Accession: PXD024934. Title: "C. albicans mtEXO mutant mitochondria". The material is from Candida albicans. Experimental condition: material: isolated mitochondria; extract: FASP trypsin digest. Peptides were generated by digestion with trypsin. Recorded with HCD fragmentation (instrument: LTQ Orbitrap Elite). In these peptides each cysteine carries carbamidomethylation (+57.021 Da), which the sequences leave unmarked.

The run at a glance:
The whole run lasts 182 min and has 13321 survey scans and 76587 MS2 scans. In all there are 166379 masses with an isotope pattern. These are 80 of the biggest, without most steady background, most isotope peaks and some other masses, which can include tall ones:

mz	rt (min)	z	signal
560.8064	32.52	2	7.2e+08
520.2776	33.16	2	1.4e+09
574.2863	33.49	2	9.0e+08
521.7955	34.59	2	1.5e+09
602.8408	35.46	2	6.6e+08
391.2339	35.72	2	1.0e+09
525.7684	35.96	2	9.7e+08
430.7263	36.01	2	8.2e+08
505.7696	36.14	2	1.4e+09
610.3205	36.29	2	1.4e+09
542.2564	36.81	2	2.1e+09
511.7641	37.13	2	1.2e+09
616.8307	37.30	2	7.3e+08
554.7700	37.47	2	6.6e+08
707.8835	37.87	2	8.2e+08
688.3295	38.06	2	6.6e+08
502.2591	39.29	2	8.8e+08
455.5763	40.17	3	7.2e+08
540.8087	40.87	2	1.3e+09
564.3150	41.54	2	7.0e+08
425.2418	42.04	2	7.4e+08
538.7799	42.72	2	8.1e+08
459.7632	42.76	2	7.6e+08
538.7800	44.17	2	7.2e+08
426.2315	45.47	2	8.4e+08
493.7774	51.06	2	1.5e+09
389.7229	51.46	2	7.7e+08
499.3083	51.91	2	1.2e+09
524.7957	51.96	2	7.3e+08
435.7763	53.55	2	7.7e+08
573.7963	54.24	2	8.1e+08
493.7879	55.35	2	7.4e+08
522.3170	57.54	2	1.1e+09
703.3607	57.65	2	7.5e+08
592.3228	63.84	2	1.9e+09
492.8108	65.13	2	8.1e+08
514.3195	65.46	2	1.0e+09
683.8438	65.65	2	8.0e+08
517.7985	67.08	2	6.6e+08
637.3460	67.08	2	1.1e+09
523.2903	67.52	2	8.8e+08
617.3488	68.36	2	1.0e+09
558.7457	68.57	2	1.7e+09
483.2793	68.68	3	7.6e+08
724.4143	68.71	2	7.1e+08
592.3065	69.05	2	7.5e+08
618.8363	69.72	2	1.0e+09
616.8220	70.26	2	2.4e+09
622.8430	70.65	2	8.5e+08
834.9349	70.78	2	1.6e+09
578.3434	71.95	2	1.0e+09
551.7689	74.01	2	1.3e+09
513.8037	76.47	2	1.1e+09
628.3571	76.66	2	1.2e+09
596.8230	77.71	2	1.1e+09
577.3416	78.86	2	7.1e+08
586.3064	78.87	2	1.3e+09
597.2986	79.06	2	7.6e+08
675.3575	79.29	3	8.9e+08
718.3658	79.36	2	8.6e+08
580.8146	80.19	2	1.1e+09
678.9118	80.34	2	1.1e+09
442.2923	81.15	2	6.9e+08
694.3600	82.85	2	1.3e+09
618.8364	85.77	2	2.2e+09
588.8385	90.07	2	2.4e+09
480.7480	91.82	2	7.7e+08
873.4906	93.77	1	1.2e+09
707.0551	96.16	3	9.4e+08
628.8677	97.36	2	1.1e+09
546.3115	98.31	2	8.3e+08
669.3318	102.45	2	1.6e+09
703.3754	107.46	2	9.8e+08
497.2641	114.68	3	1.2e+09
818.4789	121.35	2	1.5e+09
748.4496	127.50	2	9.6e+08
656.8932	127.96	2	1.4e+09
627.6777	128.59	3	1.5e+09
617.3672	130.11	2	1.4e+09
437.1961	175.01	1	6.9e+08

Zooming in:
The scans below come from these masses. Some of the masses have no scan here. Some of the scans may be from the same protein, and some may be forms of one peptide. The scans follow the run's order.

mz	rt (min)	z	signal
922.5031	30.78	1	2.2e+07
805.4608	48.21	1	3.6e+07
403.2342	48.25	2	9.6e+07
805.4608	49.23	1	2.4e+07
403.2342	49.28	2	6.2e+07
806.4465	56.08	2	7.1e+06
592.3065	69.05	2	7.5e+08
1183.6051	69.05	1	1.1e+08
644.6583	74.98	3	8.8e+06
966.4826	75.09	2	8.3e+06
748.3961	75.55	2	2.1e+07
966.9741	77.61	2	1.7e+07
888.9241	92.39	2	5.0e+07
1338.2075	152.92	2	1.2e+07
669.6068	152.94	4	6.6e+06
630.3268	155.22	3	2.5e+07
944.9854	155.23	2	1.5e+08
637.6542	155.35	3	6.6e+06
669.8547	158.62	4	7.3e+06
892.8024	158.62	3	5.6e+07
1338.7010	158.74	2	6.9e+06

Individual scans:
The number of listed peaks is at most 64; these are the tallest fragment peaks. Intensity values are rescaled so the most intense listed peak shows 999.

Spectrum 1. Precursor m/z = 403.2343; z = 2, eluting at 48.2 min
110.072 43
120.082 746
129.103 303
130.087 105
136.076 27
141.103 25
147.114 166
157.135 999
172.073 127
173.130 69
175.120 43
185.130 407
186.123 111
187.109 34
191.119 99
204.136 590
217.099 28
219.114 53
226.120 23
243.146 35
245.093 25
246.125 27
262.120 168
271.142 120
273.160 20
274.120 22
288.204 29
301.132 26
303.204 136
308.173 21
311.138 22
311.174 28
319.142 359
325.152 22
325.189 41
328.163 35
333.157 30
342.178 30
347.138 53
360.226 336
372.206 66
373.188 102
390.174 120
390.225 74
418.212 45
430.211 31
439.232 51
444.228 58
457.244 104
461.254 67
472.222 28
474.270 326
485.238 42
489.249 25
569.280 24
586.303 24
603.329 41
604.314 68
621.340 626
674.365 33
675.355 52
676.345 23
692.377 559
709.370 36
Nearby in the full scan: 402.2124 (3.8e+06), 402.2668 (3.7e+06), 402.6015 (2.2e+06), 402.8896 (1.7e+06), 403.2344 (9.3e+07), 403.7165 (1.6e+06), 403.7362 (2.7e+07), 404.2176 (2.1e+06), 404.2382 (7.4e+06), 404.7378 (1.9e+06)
Ranked matches:
#1 LAFNGVGK (0.99)
Identified fragments: {"157.14": "a2", "120.08": "F immonium", "621.34": "y6", "204.14": "y2", "692.38": "y7", "185.13": "b2", "319.14": "internal-FNG", "360.23": "y4", "474.27": "y5", "129.10": "y1-H2O", "262.12": "internal-FN", "147.11": "y1", "303.20": "y3", "172.07": "internal-NG", "271.14": "internal-NGV", "186.12": "y2-H2O", "130.09": "y1-NH3", "457.24": "y5-NH3", "191.12": "internal-AF-CO", "604.31": "y6-NH3", "219.11": "internal-AF", "675.36": "y7-NH3", "418.21": "internal-FNGV", "328.16": "internal-NGVG", "187.11": "y2-NH3", "333.16": "internal-AFN", "311.17": "y6^2+"}

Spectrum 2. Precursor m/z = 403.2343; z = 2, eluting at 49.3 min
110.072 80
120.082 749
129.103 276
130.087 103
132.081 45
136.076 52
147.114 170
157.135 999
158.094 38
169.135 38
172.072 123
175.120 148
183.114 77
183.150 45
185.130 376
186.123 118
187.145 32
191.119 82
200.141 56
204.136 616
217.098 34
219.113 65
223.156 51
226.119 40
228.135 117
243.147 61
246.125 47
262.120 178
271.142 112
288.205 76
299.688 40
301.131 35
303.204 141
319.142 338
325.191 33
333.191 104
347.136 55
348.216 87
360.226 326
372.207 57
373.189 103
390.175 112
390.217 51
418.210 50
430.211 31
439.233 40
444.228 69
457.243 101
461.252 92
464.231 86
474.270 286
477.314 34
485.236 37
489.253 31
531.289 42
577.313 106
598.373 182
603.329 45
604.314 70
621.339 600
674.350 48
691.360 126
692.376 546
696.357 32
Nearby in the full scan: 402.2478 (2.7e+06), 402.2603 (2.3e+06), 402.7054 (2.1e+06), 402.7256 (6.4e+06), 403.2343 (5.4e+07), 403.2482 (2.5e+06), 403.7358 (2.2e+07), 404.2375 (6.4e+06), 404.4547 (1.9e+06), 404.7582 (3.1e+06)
The same precursor as scan 1. Recurring here: scan 1's b2, y1, y2, y3, y4, y5, y6 and y7.
Ranked matches:
#1 LAFNGVGK (0.99)
Identified fragments: {"157.14": "a2", "120.08": "F immonium", "204.14": "y2", "621.34": "y6", "692.38": "y7", "185.13": "b2", "319.14": "internal-FNG", "360.23": "y4", "474.27": "y5", "129.10": "y1-H2O", "262.12": "internal-FN", "147.11": "y1", "303.20": "y3", "172.07": "internal-NG", "186.12": "y2-H2O", "271.14": "internal-NGV", "130.09": "y1-NH3", "457.24": "y5-NH3", "191.12": "internal-AF-CO", "604.31": "y6-NH3", "219.11": "internal-AF", "418.21": "internal-FNGV"}

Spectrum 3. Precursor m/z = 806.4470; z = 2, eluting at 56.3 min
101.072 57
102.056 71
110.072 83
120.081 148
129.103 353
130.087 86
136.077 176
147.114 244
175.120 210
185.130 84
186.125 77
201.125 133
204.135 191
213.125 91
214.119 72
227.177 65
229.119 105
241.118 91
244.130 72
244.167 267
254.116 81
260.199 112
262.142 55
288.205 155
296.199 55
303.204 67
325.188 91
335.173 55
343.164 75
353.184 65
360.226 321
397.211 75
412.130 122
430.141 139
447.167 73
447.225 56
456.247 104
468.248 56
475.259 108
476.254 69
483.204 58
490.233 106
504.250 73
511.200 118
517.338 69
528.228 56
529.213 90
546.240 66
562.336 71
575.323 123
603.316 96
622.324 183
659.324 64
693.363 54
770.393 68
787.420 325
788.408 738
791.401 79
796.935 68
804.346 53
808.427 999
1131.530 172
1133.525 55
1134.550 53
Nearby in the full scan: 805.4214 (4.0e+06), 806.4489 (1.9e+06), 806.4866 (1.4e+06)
Compared with scan 1, the neutral mass is about 806.43 Da heavier. Shared peaks include scan 1's y1, y2, y3 and y4.
Ranked matches:
#1 TYADKVKLAFN(deam)GVGK (0.99)
Identified fragments: {"129.10": "y1-H2O", "360.23": "y4", "147.11": "y1", "204.14": "y2", "622.32": "y6", "136.08": "Y immonium", "120.08": "F immonium", "475.26": "y5", "130.09": "y1-NH3", "186.13": "y2-H2O", "303.20": "y3", "693.36": "y7"}

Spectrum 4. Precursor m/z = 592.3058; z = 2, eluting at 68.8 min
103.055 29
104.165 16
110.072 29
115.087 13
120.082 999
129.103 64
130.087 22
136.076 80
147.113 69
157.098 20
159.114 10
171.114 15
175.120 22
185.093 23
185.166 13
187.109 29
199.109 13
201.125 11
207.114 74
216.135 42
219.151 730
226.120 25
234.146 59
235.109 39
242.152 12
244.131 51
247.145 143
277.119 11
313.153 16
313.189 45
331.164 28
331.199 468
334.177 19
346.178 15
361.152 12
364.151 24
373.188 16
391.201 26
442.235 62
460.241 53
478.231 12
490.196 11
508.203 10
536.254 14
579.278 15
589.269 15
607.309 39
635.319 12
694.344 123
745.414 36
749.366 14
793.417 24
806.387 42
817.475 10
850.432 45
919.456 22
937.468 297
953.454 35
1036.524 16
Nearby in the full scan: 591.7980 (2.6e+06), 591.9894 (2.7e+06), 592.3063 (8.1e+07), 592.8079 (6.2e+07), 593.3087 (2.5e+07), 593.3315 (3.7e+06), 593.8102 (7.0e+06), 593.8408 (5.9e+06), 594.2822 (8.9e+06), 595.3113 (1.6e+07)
Ranked matches:
#1 FVSGVSFEPSK (0.99)
Identified fragments: {"120.08": "F immonium", "219.15": "a2", "331.20": "y3", "937.47": "y9", "247.15": "b2", "694.34": "y6", "207.11": "internal-SF-CO", "147.11": "y1", "129.10": "y1-H2O", "442.24": "y4-H2O", "234.15": "y2", "460.24": "y4", "244.13": "internal-VSG", "850.43": "y8", "313.19": "y3-H2O", "216.14": "y2-H2O", "607.31": "y5", "235.11": "internal-SF", "187.11": "internal-VS", "331.16": "internal-SGVS", "391.20": "b4", "226.12": "internal-VSG-H2O", "364.15": "internal-SFE", "793.42": "y7", "185.09": "internal-PS", "919.46": "y9-H2O", "130.09": "y1-NH3", "157.10": "internal-GV", "334.18": "b3", "373.19": "b4-H2O", "1036.52": "y10", "277.12": "internal-FE", "159.11": "internal-VS-CO"}

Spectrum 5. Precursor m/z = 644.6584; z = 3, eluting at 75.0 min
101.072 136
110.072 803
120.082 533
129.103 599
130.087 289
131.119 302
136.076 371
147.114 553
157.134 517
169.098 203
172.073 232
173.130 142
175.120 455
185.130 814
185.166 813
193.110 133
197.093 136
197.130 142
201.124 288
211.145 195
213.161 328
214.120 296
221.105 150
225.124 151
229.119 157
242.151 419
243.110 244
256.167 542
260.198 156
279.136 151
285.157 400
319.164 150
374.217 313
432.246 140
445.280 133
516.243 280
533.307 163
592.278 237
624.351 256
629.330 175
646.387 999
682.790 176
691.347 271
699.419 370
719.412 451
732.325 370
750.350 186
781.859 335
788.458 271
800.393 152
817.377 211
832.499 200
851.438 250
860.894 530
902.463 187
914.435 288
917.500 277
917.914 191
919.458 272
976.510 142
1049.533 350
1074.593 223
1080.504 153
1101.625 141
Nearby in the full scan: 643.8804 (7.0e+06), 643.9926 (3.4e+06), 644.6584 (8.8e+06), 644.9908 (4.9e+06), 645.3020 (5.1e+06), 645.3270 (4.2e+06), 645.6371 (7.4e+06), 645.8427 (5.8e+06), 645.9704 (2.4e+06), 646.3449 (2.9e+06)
Ranked matches:
#1 RTEELNGNVDIVCIGDK (0.90)
Identified fragments: {"129.10": "y1-H2O", "147.11": "y1", "130.09": "y1-NH3", "914.44": "b8", "516.24": "b4", "919.46": "y8", "691.35": "y6", "592.28": "y5", "629.33": "b5", "800.39": "b7", "319.16": "y3", "432.25": "y4"}

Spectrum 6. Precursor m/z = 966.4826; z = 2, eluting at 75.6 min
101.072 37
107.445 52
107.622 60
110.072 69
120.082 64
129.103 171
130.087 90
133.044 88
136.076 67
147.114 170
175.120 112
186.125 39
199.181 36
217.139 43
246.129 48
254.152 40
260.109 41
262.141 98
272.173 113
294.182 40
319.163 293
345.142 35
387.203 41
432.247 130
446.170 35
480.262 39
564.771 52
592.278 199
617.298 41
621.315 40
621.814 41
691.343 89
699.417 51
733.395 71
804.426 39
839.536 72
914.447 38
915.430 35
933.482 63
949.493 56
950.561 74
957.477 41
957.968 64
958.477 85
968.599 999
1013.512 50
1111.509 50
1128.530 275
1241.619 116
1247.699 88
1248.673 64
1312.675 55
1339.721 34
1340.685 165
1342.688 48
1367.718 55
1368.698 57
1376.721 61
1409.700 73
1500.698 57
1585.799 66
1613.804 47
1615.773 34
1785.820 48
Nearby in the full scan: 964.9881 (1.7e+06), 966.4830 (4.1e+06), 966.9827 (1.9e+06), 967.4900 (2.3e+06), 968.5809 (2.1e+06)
The same neutral mass as scan 5, in a different charge state. Recurring here: scan 5's b8, y1, y3, y4, y5 and y6.
Ranked matches:
#1 RTEELNGNVDIVCIGDK (0.99)
Identified fragments: {"319.16": "y3", "1128.53": "b10", "592.28": "y5", "129.10": "y1-H2O", "147.11": "y1", "1340.69": "b12", "432.25": "y4", "1241.62": "b11", "262.14": "y2", "130.09": "y1-NH3", "691.34": "y6", "133.04": "C(cam) immonium", "958.48": "p-NH3^2+ M+1", "1585.80": "a14", "957.97": "p-NH3^2+", "1500.70": "b13", "564.77": "b10^2+", "1013.51": "b9", "1111.51": "b10-NH3", "1613.80": "b14", "957.48": "p-H2O^2+", "387.20": "b3", "621.81": "b11^2+ M+1", "621.32": "b11^2+", "804.43": "y7", "914.45": "b8", "446.17": "internal-CIGD"}

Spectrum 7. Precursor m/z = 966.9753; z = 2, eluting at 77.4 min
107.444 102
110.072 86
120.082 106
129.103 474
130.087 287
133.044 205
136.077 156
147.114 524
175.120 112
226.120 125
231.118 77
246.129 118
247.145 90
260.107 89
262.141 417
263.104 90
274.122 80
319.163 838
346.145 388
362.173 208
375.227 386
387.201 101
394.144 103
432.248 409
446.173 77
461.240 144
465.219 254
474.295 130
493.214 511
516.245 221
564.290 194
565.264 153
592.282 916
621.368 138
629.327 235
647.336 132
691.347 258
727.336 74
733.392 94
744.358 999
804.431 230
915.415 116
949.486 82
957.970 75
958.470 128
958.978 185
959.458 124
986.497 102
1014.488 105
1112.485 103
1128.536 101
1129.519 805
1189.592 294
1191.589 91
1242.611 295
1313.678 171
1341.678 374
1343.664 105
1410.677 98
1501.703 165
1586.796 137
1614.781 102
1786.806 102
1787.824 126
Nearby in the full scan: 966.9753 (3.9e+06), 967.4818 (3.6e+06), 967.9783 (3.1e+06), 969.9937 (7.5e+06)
Against scan 5, the neutral mass is about 0.98 Da heavier. Recurring here: scan 5's b4, b5, y1, y3, y4, y5 and y6. Shifted by that mass: that scan's b8 to 915.42.
Ranked matches:
#1 RTEELN(deam)GNVDIVCIGDK (0.99)
Identified fragments: {"744.36": "b6", "592.28": "y5", "319.16": "y3", "1129.52": "b10", "147.11": "y1", "129.10": "y1-H2O", "262.14": "y2", "432.25": "y4", "1341.68": "b12", "1242.61": "b11", "1189.59": "y11", "130.09": "y1-NH3", "691.35": "y6", "629.33": "b5", "804.43": "y7", "516.25": "b4", "133.04": "C(cam) immonium", "958.98": "p-NH3^2+ M+1", "1313.68": "a12", "1501.70": "b13", "565.26": "b10^2+", "1586.80": "a14", "958.47": "p-NH3^2+", "246.13": "internal-CI-CO", "915.42": "b8", "1014.49": "b9", "1112.49": "b10-NH3", "1614.78": "b14", "986.50": "a9", "387.20": "b3", "260.11": "internal-VC", "274.12": "internal-CI", "446.17": "internal-CIGD", "957.97": "p-H2O^2+", "727.34": "b6-NH3"}

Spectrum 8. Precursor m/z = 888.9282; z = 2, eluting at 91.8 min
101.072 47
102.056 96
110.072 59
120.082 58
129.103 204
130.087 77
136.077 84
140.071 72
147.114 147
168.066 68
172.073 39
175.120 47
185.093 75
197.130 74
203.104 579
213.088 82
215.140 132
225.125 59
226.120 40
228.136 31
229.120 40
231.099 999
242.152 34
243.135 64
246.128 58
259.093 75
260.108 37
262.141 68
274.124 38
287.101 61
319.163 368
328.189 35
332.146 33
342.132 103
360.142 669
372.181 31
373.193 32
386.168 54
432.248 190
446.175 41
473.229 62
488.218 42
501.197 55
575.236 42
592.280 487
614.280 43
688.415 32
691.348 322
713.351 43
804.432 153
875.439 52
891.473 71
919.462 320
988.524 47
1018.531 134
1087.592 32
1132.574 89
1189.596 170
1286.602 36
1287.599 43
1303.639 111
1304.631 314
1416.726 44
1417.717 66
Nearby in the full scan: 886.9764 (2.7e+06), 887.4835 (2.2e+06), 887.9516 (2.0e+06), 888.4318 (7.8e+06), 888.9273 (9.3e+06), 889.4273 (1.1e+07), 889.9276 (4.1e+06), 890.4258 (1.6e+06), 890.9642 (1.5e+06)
Relative to scan 7, the neutral mass is about 156.09 Da lighter. Shared peaks include that scan's y1, y2, y3, y4, y5, y6, y7 and y11. Moved by the same mass: that scan's b4 to 360.14 (b3 here), b5 to 473.23 (b4 here).
Ranked matches:
#1 TEELN(deam)GNVDIVCIGDK (0.95)
Identified fragments: {"231.10": "b2", "360.14": "b3", "203.10": "a2", "592.28": "y5", "319.16": "y3", "691.35": "y6", "919.46": "y8", "1304.63": "y12", "129.10": "y1-H2O", "432.25": "y4", "1189.60": "y11", "804.43": "y7", "147.11": "y1", "1018.53": "y9", "215.14": "internal-EL-CO", "342.13": "b3-H2O", "102.06": "E immonium", "1132.57": "y10", "213.09": "b2-H2O", "130.09": "y1-NH3", "259.09": "internal-EE", "262.14": "y2", "1417.72": "y13", "243.14": "internal-EL", "473.23": "b4", "287.10": "internal-N(deam)GN", "225.13": "internal-EL-H2O", "246.13": "internal-CI-CO", "386.17": "internal-N(deam)GNV", "1287.60": "y12-NH3", "488.22": "internal-DIVC", "446.18": "internal-CIGD", "229.12": "internal-LN(deam)", "172.07": "internal-GN", "274.12": "internal-CI", "260.11": "internal-VC", "1286.60": "y12-H2O", "328.19": "internal-VDI", "332.15": "a3", "373.19": "internal-IVC", "372.18": "internal-EEL"}

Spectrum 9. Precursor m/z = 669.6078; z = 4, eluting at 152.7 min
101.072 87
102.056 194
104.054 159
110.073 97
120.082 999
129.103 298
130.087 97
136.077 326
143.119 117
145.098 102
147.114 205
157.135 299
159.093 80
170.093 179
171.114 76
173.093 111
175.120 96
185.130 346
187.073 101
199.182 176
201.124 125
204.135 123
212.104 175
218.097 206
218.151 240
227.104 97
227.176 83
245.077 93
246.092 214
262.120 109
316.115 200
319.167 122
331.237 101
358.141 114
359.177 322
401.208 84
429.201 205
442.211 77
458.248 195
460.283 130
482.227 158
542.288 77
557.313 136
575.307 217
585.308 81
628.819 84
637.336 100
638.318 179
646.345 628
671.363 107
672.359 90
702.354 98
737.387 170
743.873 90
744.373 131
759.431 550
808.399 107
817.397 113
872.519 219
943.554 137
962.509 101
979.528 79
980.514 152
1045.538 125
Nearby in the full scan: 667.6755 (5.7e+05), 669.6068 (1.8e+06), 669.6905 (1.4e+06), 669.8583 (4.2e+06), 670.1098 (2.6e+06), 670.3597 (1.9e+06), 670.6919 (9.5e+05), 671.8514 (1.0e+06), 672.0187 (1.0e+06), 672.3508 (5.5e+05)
Ranked matches:
#1 LAFNGVGKEEPNFTEVALIADEIAK (0.99)
Identified fragments: {"120.08": "F immonium", "646.35": "y6", "759.43": "y7", "185.13": "b2", "157.14": "a2", "129.10": "y1-H2O", "218.15": "y2", "872.52": "y8", "575.31": "y5", "429.20": "internal-IADE", "147.11": "y1", "316.12": "internal-ADE", "102.06": "E immonium", "199.18": "internal-LI-CO", "212.10": "internal-PN", "943.55": "y9", "744.37": "b14-NH3^2+", "460.28": "y4", "1045.54": "b10", "201.12": "y2-NH3", "143.12": "internal-VA-CO", "817.40": "b15^2+", "262.12": "internal-FN", "808.40": "b15-H2O^2+", "331.24": "y3", "187.07": "internal-AD", "702.35": "b13^2+", "227.10": "internal-EP", "130.09": "y1-NH3", "245.08": "internal-DE", "743.87": "b14-H2O^2+", "401.21": "internal-TEVA", "628.82": "b12^2+", "227.18": "internal-LI", "585.31": "b6-NH3", "171.11": "internal-VA"}

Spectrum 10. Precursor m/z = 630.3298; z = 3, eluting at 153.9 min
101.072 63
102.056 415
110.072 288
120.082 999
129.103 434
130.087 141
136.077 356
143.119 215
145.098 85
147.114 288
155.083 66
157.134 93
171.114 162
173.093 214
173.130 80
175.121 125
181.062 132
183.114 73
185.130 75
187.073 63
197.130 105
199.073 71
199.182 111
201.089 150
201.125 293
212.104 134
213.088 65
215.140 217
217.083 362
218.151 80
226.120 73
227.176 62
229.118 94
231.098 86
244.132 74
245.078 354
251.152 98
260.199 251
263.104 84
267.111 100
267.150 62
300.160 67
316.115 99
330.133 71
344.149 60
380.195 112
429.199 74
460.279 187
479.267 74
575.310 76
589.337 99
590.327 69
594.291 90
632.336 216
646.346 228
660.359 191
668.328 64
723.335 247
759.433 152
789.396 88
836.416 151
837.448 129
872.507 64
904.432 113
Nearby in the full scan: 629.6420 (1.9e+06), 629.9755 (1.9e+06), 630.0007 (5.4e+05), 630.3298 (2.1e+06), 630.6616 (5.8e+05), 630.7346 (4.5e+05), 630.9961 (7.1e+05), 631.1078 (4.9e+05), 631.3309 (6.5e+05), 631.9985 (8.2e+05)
Against scan 9, the neutral mass is about 786.43 Da lighter. The peaks in common include that scan's y1, y2, y4, y5, y6, y7 and y8.
Ranked matches:
#1 EEPNFTEVALIADEIAK (0.90)
Identified fragments: {"120.08": "F immonium", "129.10": "y1-H2O", "102.06": "a1", "201.13": "y2-NH3", "147.11": "y1", "646.35": "y6", "460.28": "y4", "759.43": "y7", "130.09": "y1-NH3", "316.12": "internal-ADE", "231.10": "a2", "218.15": "y2", "575.31": "y5", "429.20": "internal-IADE", "300.16": "internal-EVA", "872.51": "y8"}
Looks chimeric with: DEVLHEIFDEAEAELK, charge 3, m/z 629.64; its peaks: b2 245.08, y2 260.20, b3 344.15, b5 594.29, y6 660.36, b6 723.34, b7 836.42, y8 904.43

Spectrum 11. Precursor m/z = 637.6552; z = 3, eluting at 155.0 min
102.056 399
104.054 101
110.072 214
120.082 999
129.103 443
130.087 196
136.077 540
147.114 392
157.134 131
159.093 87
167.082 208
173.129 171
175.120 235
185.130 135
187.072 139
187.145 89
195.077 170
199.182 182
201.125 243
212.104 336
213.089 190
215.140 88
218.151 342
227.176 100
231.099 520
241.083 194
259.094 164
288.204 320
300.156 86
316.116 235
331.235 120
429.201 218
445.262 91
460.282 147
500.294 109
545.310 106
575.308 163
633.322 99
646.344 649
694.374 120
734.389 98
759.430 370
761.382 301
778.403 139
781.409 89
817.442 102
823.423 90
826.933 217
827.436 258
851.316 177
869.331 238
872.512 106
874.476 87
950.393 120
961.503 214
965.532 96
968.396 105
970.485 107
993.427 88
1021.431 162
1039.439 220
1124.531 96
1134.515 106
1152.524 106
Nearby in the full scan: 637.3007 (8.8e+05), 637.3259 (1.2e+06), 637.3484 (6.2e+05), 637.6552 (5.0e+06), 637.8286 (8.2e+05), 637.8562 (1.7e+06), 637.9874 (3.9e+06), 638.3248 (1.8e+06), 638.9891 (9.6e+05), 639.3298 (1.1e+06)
Relative to scan 10, the neutral mass is about 21.98 Da heavier. The peaks in common include scan 10's y1, y2, y4, y5, y6, y7 and y8.
Ranked matches:
#1 EEPNFTEVALIADEIAK plus a sodium ion in place of a proton (+21.982 Da), site not determined (0.90)
Identified fragments: {"120.08": "F immonium", "646.34": "y6", "231.10": "a2", "129.10": "y1-H2O", "102.06": "a1", "147.11": "y1", "759.43": "y7", "218.15": "y2", "212.10": "internal-PN", "827.44": "y15^2+ M+1", "201.13": "y2-NH3", "869.33": "b7", "316.12": "internal-ADE", "1039.44": "b9", "429.20": "internal-IADE", "826.93": "y15^2+", "130.09": "y1-NH3", "241.08": "b2-H2O", "199.18": "internal-LI-CO", "851.32": "b7-H2O", "259.09": "b2", "575.31": "y5", "1021.43": "b9-H2O", "460.28": "y4", "187.07": "internal-AD", "778.40": "y14^2+", "185.13": "internal-AL", "157.13": "internal-AL-CO", "331.24": "y3", "950.39": "b8-H2O", "1152.52": "b10", "1134.52": "b10-H2O", "872.51": "y8", "968.40": "b8", "227.18": "internal-LI", "1124.53": "a10", "300.16": "internal-IAD"}

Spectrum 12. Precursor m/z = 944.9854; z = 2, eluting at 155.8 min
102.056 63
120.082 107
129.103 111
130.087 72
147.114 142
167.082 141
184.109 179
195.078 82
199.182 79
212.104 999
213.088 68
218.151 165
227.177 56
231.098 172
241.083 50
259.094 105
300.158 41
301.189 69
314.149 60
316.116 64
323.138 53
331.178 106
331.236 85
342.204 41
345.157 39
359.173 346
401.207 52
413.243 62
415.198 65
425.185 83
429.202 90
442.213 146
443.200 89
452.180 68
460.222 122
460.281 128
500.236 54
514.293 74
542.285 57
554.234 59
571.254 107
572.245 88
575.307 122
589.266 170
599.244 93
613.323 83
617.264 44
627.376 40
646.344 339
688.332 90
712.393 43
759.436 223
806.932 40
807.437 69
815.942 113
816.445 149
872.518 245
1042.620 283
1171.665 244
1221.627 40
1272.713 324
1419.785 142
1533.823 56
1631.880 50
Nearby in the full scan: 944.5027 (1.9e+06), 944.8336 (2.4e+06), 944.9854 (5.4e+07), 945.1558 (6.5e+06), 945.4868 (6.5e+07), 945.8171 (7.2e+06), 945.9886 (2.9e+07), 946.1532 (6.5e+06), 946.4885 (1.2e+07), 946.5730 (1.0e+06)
Same neutral mass as scan 10, at another charge, but 2 min later. The peaks in common include scan 10's y1, y2, y4, y5, y6, y7 and y8.
Ranked matches:
#1 EEPNFTEVALIADEIAK (0.99)
Identified fragments: {"212.10": "internal-PN", "359.17": "internal-PNF", "646.34": "y6", "1272.71": "y12", "1042.62": "y10", "872.52": "y8", "1171.67": "y11", "759.44": "y7", "184.11": "internal-PN-CO", "231.10": "a2", "589.27": "a5", "218.15": "y2", "816.45": "y15^2+ M+1", "147.11": "y1", "1419.79": "y13", "460.28": "y4", "460.22": "internal-PNFT", "575.31": "y5", "815.94": "y15^2+", "129.10": "y1-H2O", "120.08": "F immonium", "259.09": "b2", "599.24": "b5-H2O", "688.33": "internal-PNFTEV", "429.20": "internal-IADE", "331.24": "y3", "199.18": "internal-LI-CO", "130.09": "y1-NH3", "807.44": "y15-NH3^2+", "452.18": "b4-H2O", "316.12": "internal-ADE", "102.06": "a1", "413.24": "internal-EVAL", "1533.82": "y14", "227.18": "internal-LI", "401.21": "internal-TEVA", "241.08": "b2-H2O", "617.26": "b5", "300.16": "internal-EVA", "806.93": "y15-H2O^2+"}

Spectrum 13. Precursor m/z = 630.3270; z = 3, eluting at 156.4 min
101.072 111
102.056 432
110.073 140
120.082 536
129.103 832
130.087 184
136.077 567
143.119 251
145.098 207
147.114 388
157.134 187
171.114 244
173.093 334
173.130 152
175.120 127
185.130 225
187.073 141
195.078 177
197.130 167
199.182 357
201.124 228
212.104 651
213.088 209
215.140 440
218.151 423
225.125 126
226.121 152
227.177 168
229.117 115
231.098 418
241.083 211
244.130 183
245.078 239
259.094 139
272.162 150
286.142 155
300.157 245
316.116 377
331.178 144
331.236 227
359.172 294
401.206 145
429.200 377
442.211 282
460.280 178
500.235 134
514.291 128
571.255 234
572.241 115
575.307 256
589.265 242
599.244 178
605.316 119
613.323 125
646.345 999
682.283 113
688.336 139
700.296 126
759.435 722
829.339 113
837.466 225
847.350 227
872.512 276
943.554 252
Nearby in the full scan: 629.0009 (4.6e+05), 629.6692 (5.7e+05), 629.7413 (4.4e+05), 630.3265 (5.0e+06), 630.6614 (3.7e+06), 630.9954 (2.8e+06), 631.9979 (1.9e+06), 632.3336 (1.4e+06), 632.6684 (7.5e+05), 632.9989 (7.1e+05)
The same neutral mass as scan 12, at another charge. Shared peaks include that scan's y1, y2, y3, y4, y5, y6, y7 and y8.
Ranked matches:
#1 EEPNFTEVALIADEIAK (0.99)
Identified fragments: {"646.35": "y6", "129.10": "y1-H2O", "759.44": "y7", "120.08": "F immonium", "102.06": "a1", "218.15": "y2", "231.10": "a2", "147.11": "y1", "429.20": "internal-IADE", "316.12": "internal-ADE", "359.17": "internal-PNF", "872.51": "y8", "575.31": "y5", "943.55": "y9", "300.16": "internal-EVA", "589.27": "internal-PNFTE", "201.12": "y2-NH3", "331.24": "y3", "847.35": "b7", "241.08": "b2-H2O", "130.09": "y1-NH3", "599.24": "b5-H2O", "460.28": "y4", "401.21": "internal-TEVA", "688.34": "internal-PNFTEV", "259.09": "b2", "700.30": "b6-H2O", "829.34": "b7-H2O"}

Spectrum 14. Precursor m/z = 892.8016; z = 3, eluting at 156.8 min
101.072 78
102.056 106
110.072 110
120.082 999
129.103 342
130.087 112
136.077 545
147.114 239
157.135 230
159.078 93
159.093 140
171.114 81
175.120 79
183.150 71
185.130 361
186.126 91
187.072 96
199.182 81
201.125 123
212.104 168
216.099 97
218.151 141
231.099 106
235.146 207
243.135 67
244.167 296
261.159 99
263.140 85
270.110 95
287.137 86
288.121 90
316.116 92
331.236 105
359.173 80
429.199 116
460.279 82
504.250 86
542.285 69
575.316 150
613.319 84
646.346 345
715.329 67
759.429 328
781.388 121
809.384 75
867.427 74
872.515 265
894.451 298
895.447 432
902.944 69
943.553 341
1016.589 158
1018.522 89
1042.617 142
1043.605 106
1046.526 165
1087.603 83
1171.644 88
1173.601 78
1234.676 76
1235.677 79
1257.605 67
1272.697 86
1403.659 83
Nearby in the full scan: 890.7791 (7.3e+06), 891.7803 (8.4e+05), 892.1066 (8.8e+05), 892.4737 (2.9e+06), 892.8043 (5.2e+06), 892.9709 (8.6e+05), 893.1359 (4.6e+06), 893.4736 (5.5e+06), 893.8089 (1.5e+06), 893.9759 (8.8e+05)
Relative to scan 9, this peptide measures about 0.98 Da heavier. The peaks in common include that scan's y1, y2, y3, y4, y6, y7, y8 and y9. Shifted by that mass: scan 9's b10 to 1046.53.
Ranked matches:
#1 LAFN(deam)GVGKEEPNFTEVALIADEIAK (0.95)
Identified fragments: {"120.08": "F immonium", "185.13": "b2", "646.35": "y6", "129.10": "y1-H2O", "943.55": "y9", "759.43": "y7", "872.52": "y8", "147.11": "y1", "157.14": "a2", "212.10": "internal-PN", "1046.53": "b10", "1042.62": "y10", "218.15": "y2", "201.13": "y2-NH3", "429.20": "internal-IADE", "130.09": "y1-NH3", "102.06": "E immonium", "231.10": "internal-TE", "331.24": "y3", "187.07": "internal-AD", "159.08": "internal-AD-CO", "316.12": "internal-ADE", "186.13": "internal-GK", "1018.52": "a10", "504.25": "b5", "460.28": "y4", "171.11": "internal-VA", "359.17": "internal-PNF", "809.38": "b15-NH3^2+", "867.43": "b16^2+", "902.94": "b17^2+", "243.14": "internal-EI"}

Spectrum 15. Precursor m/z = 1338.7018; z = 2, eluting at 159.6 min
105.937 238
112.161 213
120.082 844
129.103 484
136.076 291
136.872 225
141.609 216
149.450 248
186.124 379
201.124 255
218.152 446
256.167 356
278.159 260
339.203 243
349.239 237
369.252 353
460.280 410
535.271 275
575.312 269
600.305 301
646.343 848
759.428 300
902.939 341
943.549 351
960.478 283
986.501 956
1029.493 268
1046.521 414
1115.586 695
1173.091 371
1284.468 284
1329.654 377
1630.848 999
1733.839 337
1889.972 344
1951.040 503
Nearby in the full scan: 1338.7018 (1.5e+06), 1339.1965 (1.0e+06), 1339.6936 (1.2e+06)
Same neutral mass as scan 14, in a different charge state, but 3 min later. The peaks in common include scan 14's b10, b17^2+, y2, y4, y6, y7 and y9.
Ranked matches:
#1 LAFN(deam)GVGKEEPNFTEVALIADEIAK (0.85)
Identified fragments: {"1630.85": "y15", "646.34": "y6", "120.08": "F immonium", "1115.59": "y21^2+", "129.10": "y1-H2O", "218.15": "y2", "1046.52": "b10", "460.28": "y4", "186.12": "internal-GK", "1173.09": "y22^2+", "369.25": "internal-ALIA", "943.55": "y9", "902.94": "b17^2+", "1733.84": "b16", "759.43": "y7", "575.31": "y5", "1029.49": "b10-NH3", "201.12": "y2-NH3"}

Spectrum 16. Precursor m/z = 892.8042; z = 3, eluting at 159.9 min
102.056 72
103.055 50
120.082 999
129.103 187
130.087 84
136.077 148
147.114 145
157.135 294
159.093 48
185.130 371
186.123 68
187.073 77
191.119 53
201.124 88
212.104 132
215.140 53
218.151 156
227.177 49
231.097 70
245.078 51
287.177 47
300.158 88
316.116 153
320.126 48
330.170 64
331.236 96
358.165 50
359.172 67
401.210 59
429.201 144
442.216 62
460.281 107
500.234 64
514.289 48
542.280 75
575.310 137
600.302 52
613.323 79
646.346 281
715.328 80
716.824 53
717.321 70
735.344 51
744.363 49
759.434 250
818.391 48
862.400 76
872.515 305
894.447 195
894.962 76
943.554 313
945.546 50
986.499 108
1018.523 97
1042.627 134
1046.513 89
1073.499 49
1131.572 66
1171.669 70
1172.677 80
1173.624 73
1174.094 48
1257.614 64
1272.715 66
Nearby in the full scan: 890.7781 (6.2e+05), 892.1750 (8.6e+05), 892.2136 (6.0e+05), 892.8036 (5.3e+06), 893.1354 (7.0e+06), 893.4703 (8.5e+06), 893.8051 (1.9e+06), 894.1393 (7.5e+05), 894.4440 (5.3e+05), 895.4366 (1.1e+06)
Same neutral mass as scan 15, in a different charge state and at about the same time. The peaks in common include scan 15's b10, y2, y4, y5, y6, y7 and y9.
Ranked matches:
#1 LAFN(deam)GVGKEEPNFTEVALIADEIAK (0.90)
Identified fragments: {"120.08": "F immonium", "185.13": "b2", "943.55": "y9", "872.52": "y8", "157.14": "a2", "646.35": "y6", "759.43": "y7", "894.45": "b17-NH3^2+", "129.10": "y1-H2O", "218.15": "y2", "316.12": "internal-ADE", "147.11": "y1", "429.20": "internal-IADE", "575.31": "y5", "1042.63": "y10", "212.10": "internal-PN", "460.28": "y4", "1018.52": "a10", "331.24": "y3", "1046.51": "b10", "201.12": "y2-NH3", "300.16": "internal-EVA", "130.09": "y1-NH3", "1172.68": "y11 M+1", "187.07": "internal-AD", "102.06": "E immonium", "231.10": "internal-TE", "1171.67": "y11", "359.17": "internal-PNF", "1272.72": "y12", "330.17": "internal-TEV", "1257.61": "b12", "245.08": "internal-DE", "358.17": "internal-DEI", "227.18": "internal-LI", "744.36": "b14-H2O^2+", "320.13": "internal-FN(deam)G"}

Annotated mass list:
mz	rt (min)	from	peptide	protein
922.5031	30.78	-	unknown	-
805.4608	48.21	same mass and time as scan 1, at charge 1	LAFNGVGK	ATP3
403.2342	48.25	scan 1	LAFNGVGK	ATP3
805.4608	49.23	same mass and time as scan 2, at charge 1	LAFNGVGK	ATP3
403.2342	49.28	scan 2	LAFNGVGK	ATP3
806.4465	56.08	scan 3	TYADKVKLAFN(deam)GVGK	ATP3
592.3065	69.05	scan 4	FVSGVSFEPSK	ATP3
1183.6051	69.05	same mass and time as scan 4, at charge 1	FVSGVSFEPSK	ATP3
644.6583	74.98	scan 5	RTEELNGNVDIVCIGDK	ATP3
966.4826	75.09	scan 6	RTEELNGNVDIVCIGDK	ATP3
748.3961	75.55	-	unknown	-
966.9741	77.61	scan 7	RTEELN(deam)GNVDIVCIGDK	ATP3
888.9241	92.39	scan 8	TEELN(deam)GNVDIVCIGDK	ATP3
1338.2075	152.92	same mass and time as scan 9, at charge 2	LAFNGVGKEEPNFTEVALIADEIAK	ATP3
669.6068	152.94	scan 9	LAFNGVGKEEPNFTEVALIADEIAK	ATP3
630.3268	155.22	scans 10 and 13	EEPNFTEVALIADEIAK	ATP3
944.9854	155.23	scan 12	EEPNFTEVALIADEIAK	ATP3
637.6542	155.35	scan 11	EEPNFTEVALIADEIAK, carrying a sodium ion in place of a proton (+21.982 Da) at an undetermined site	ATP3
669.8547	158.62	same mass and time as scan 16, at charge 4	LAFN(deam)GVGKEEPNFTEVALIADEIAK	ATP3
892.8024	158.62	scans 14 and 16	LAFN(deam)GVGKEEPNFTEVALIADEIAK	ATP3
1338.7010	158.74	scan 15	LAFN(deam)GVGKEEPNFTEVALIADEIAK	ATP3

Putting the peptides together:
- Scans 1, 2, 3, 4, 5, 6, 7, 8, 9, 10, 11, 12, 13, 14, 15 and 16: 7 peptides of ATP synthase subunit gamma (ATP3, A0A1D8PRY3). These scans cover residues 117-133, 141-172 and 186-196 of its 294 residues.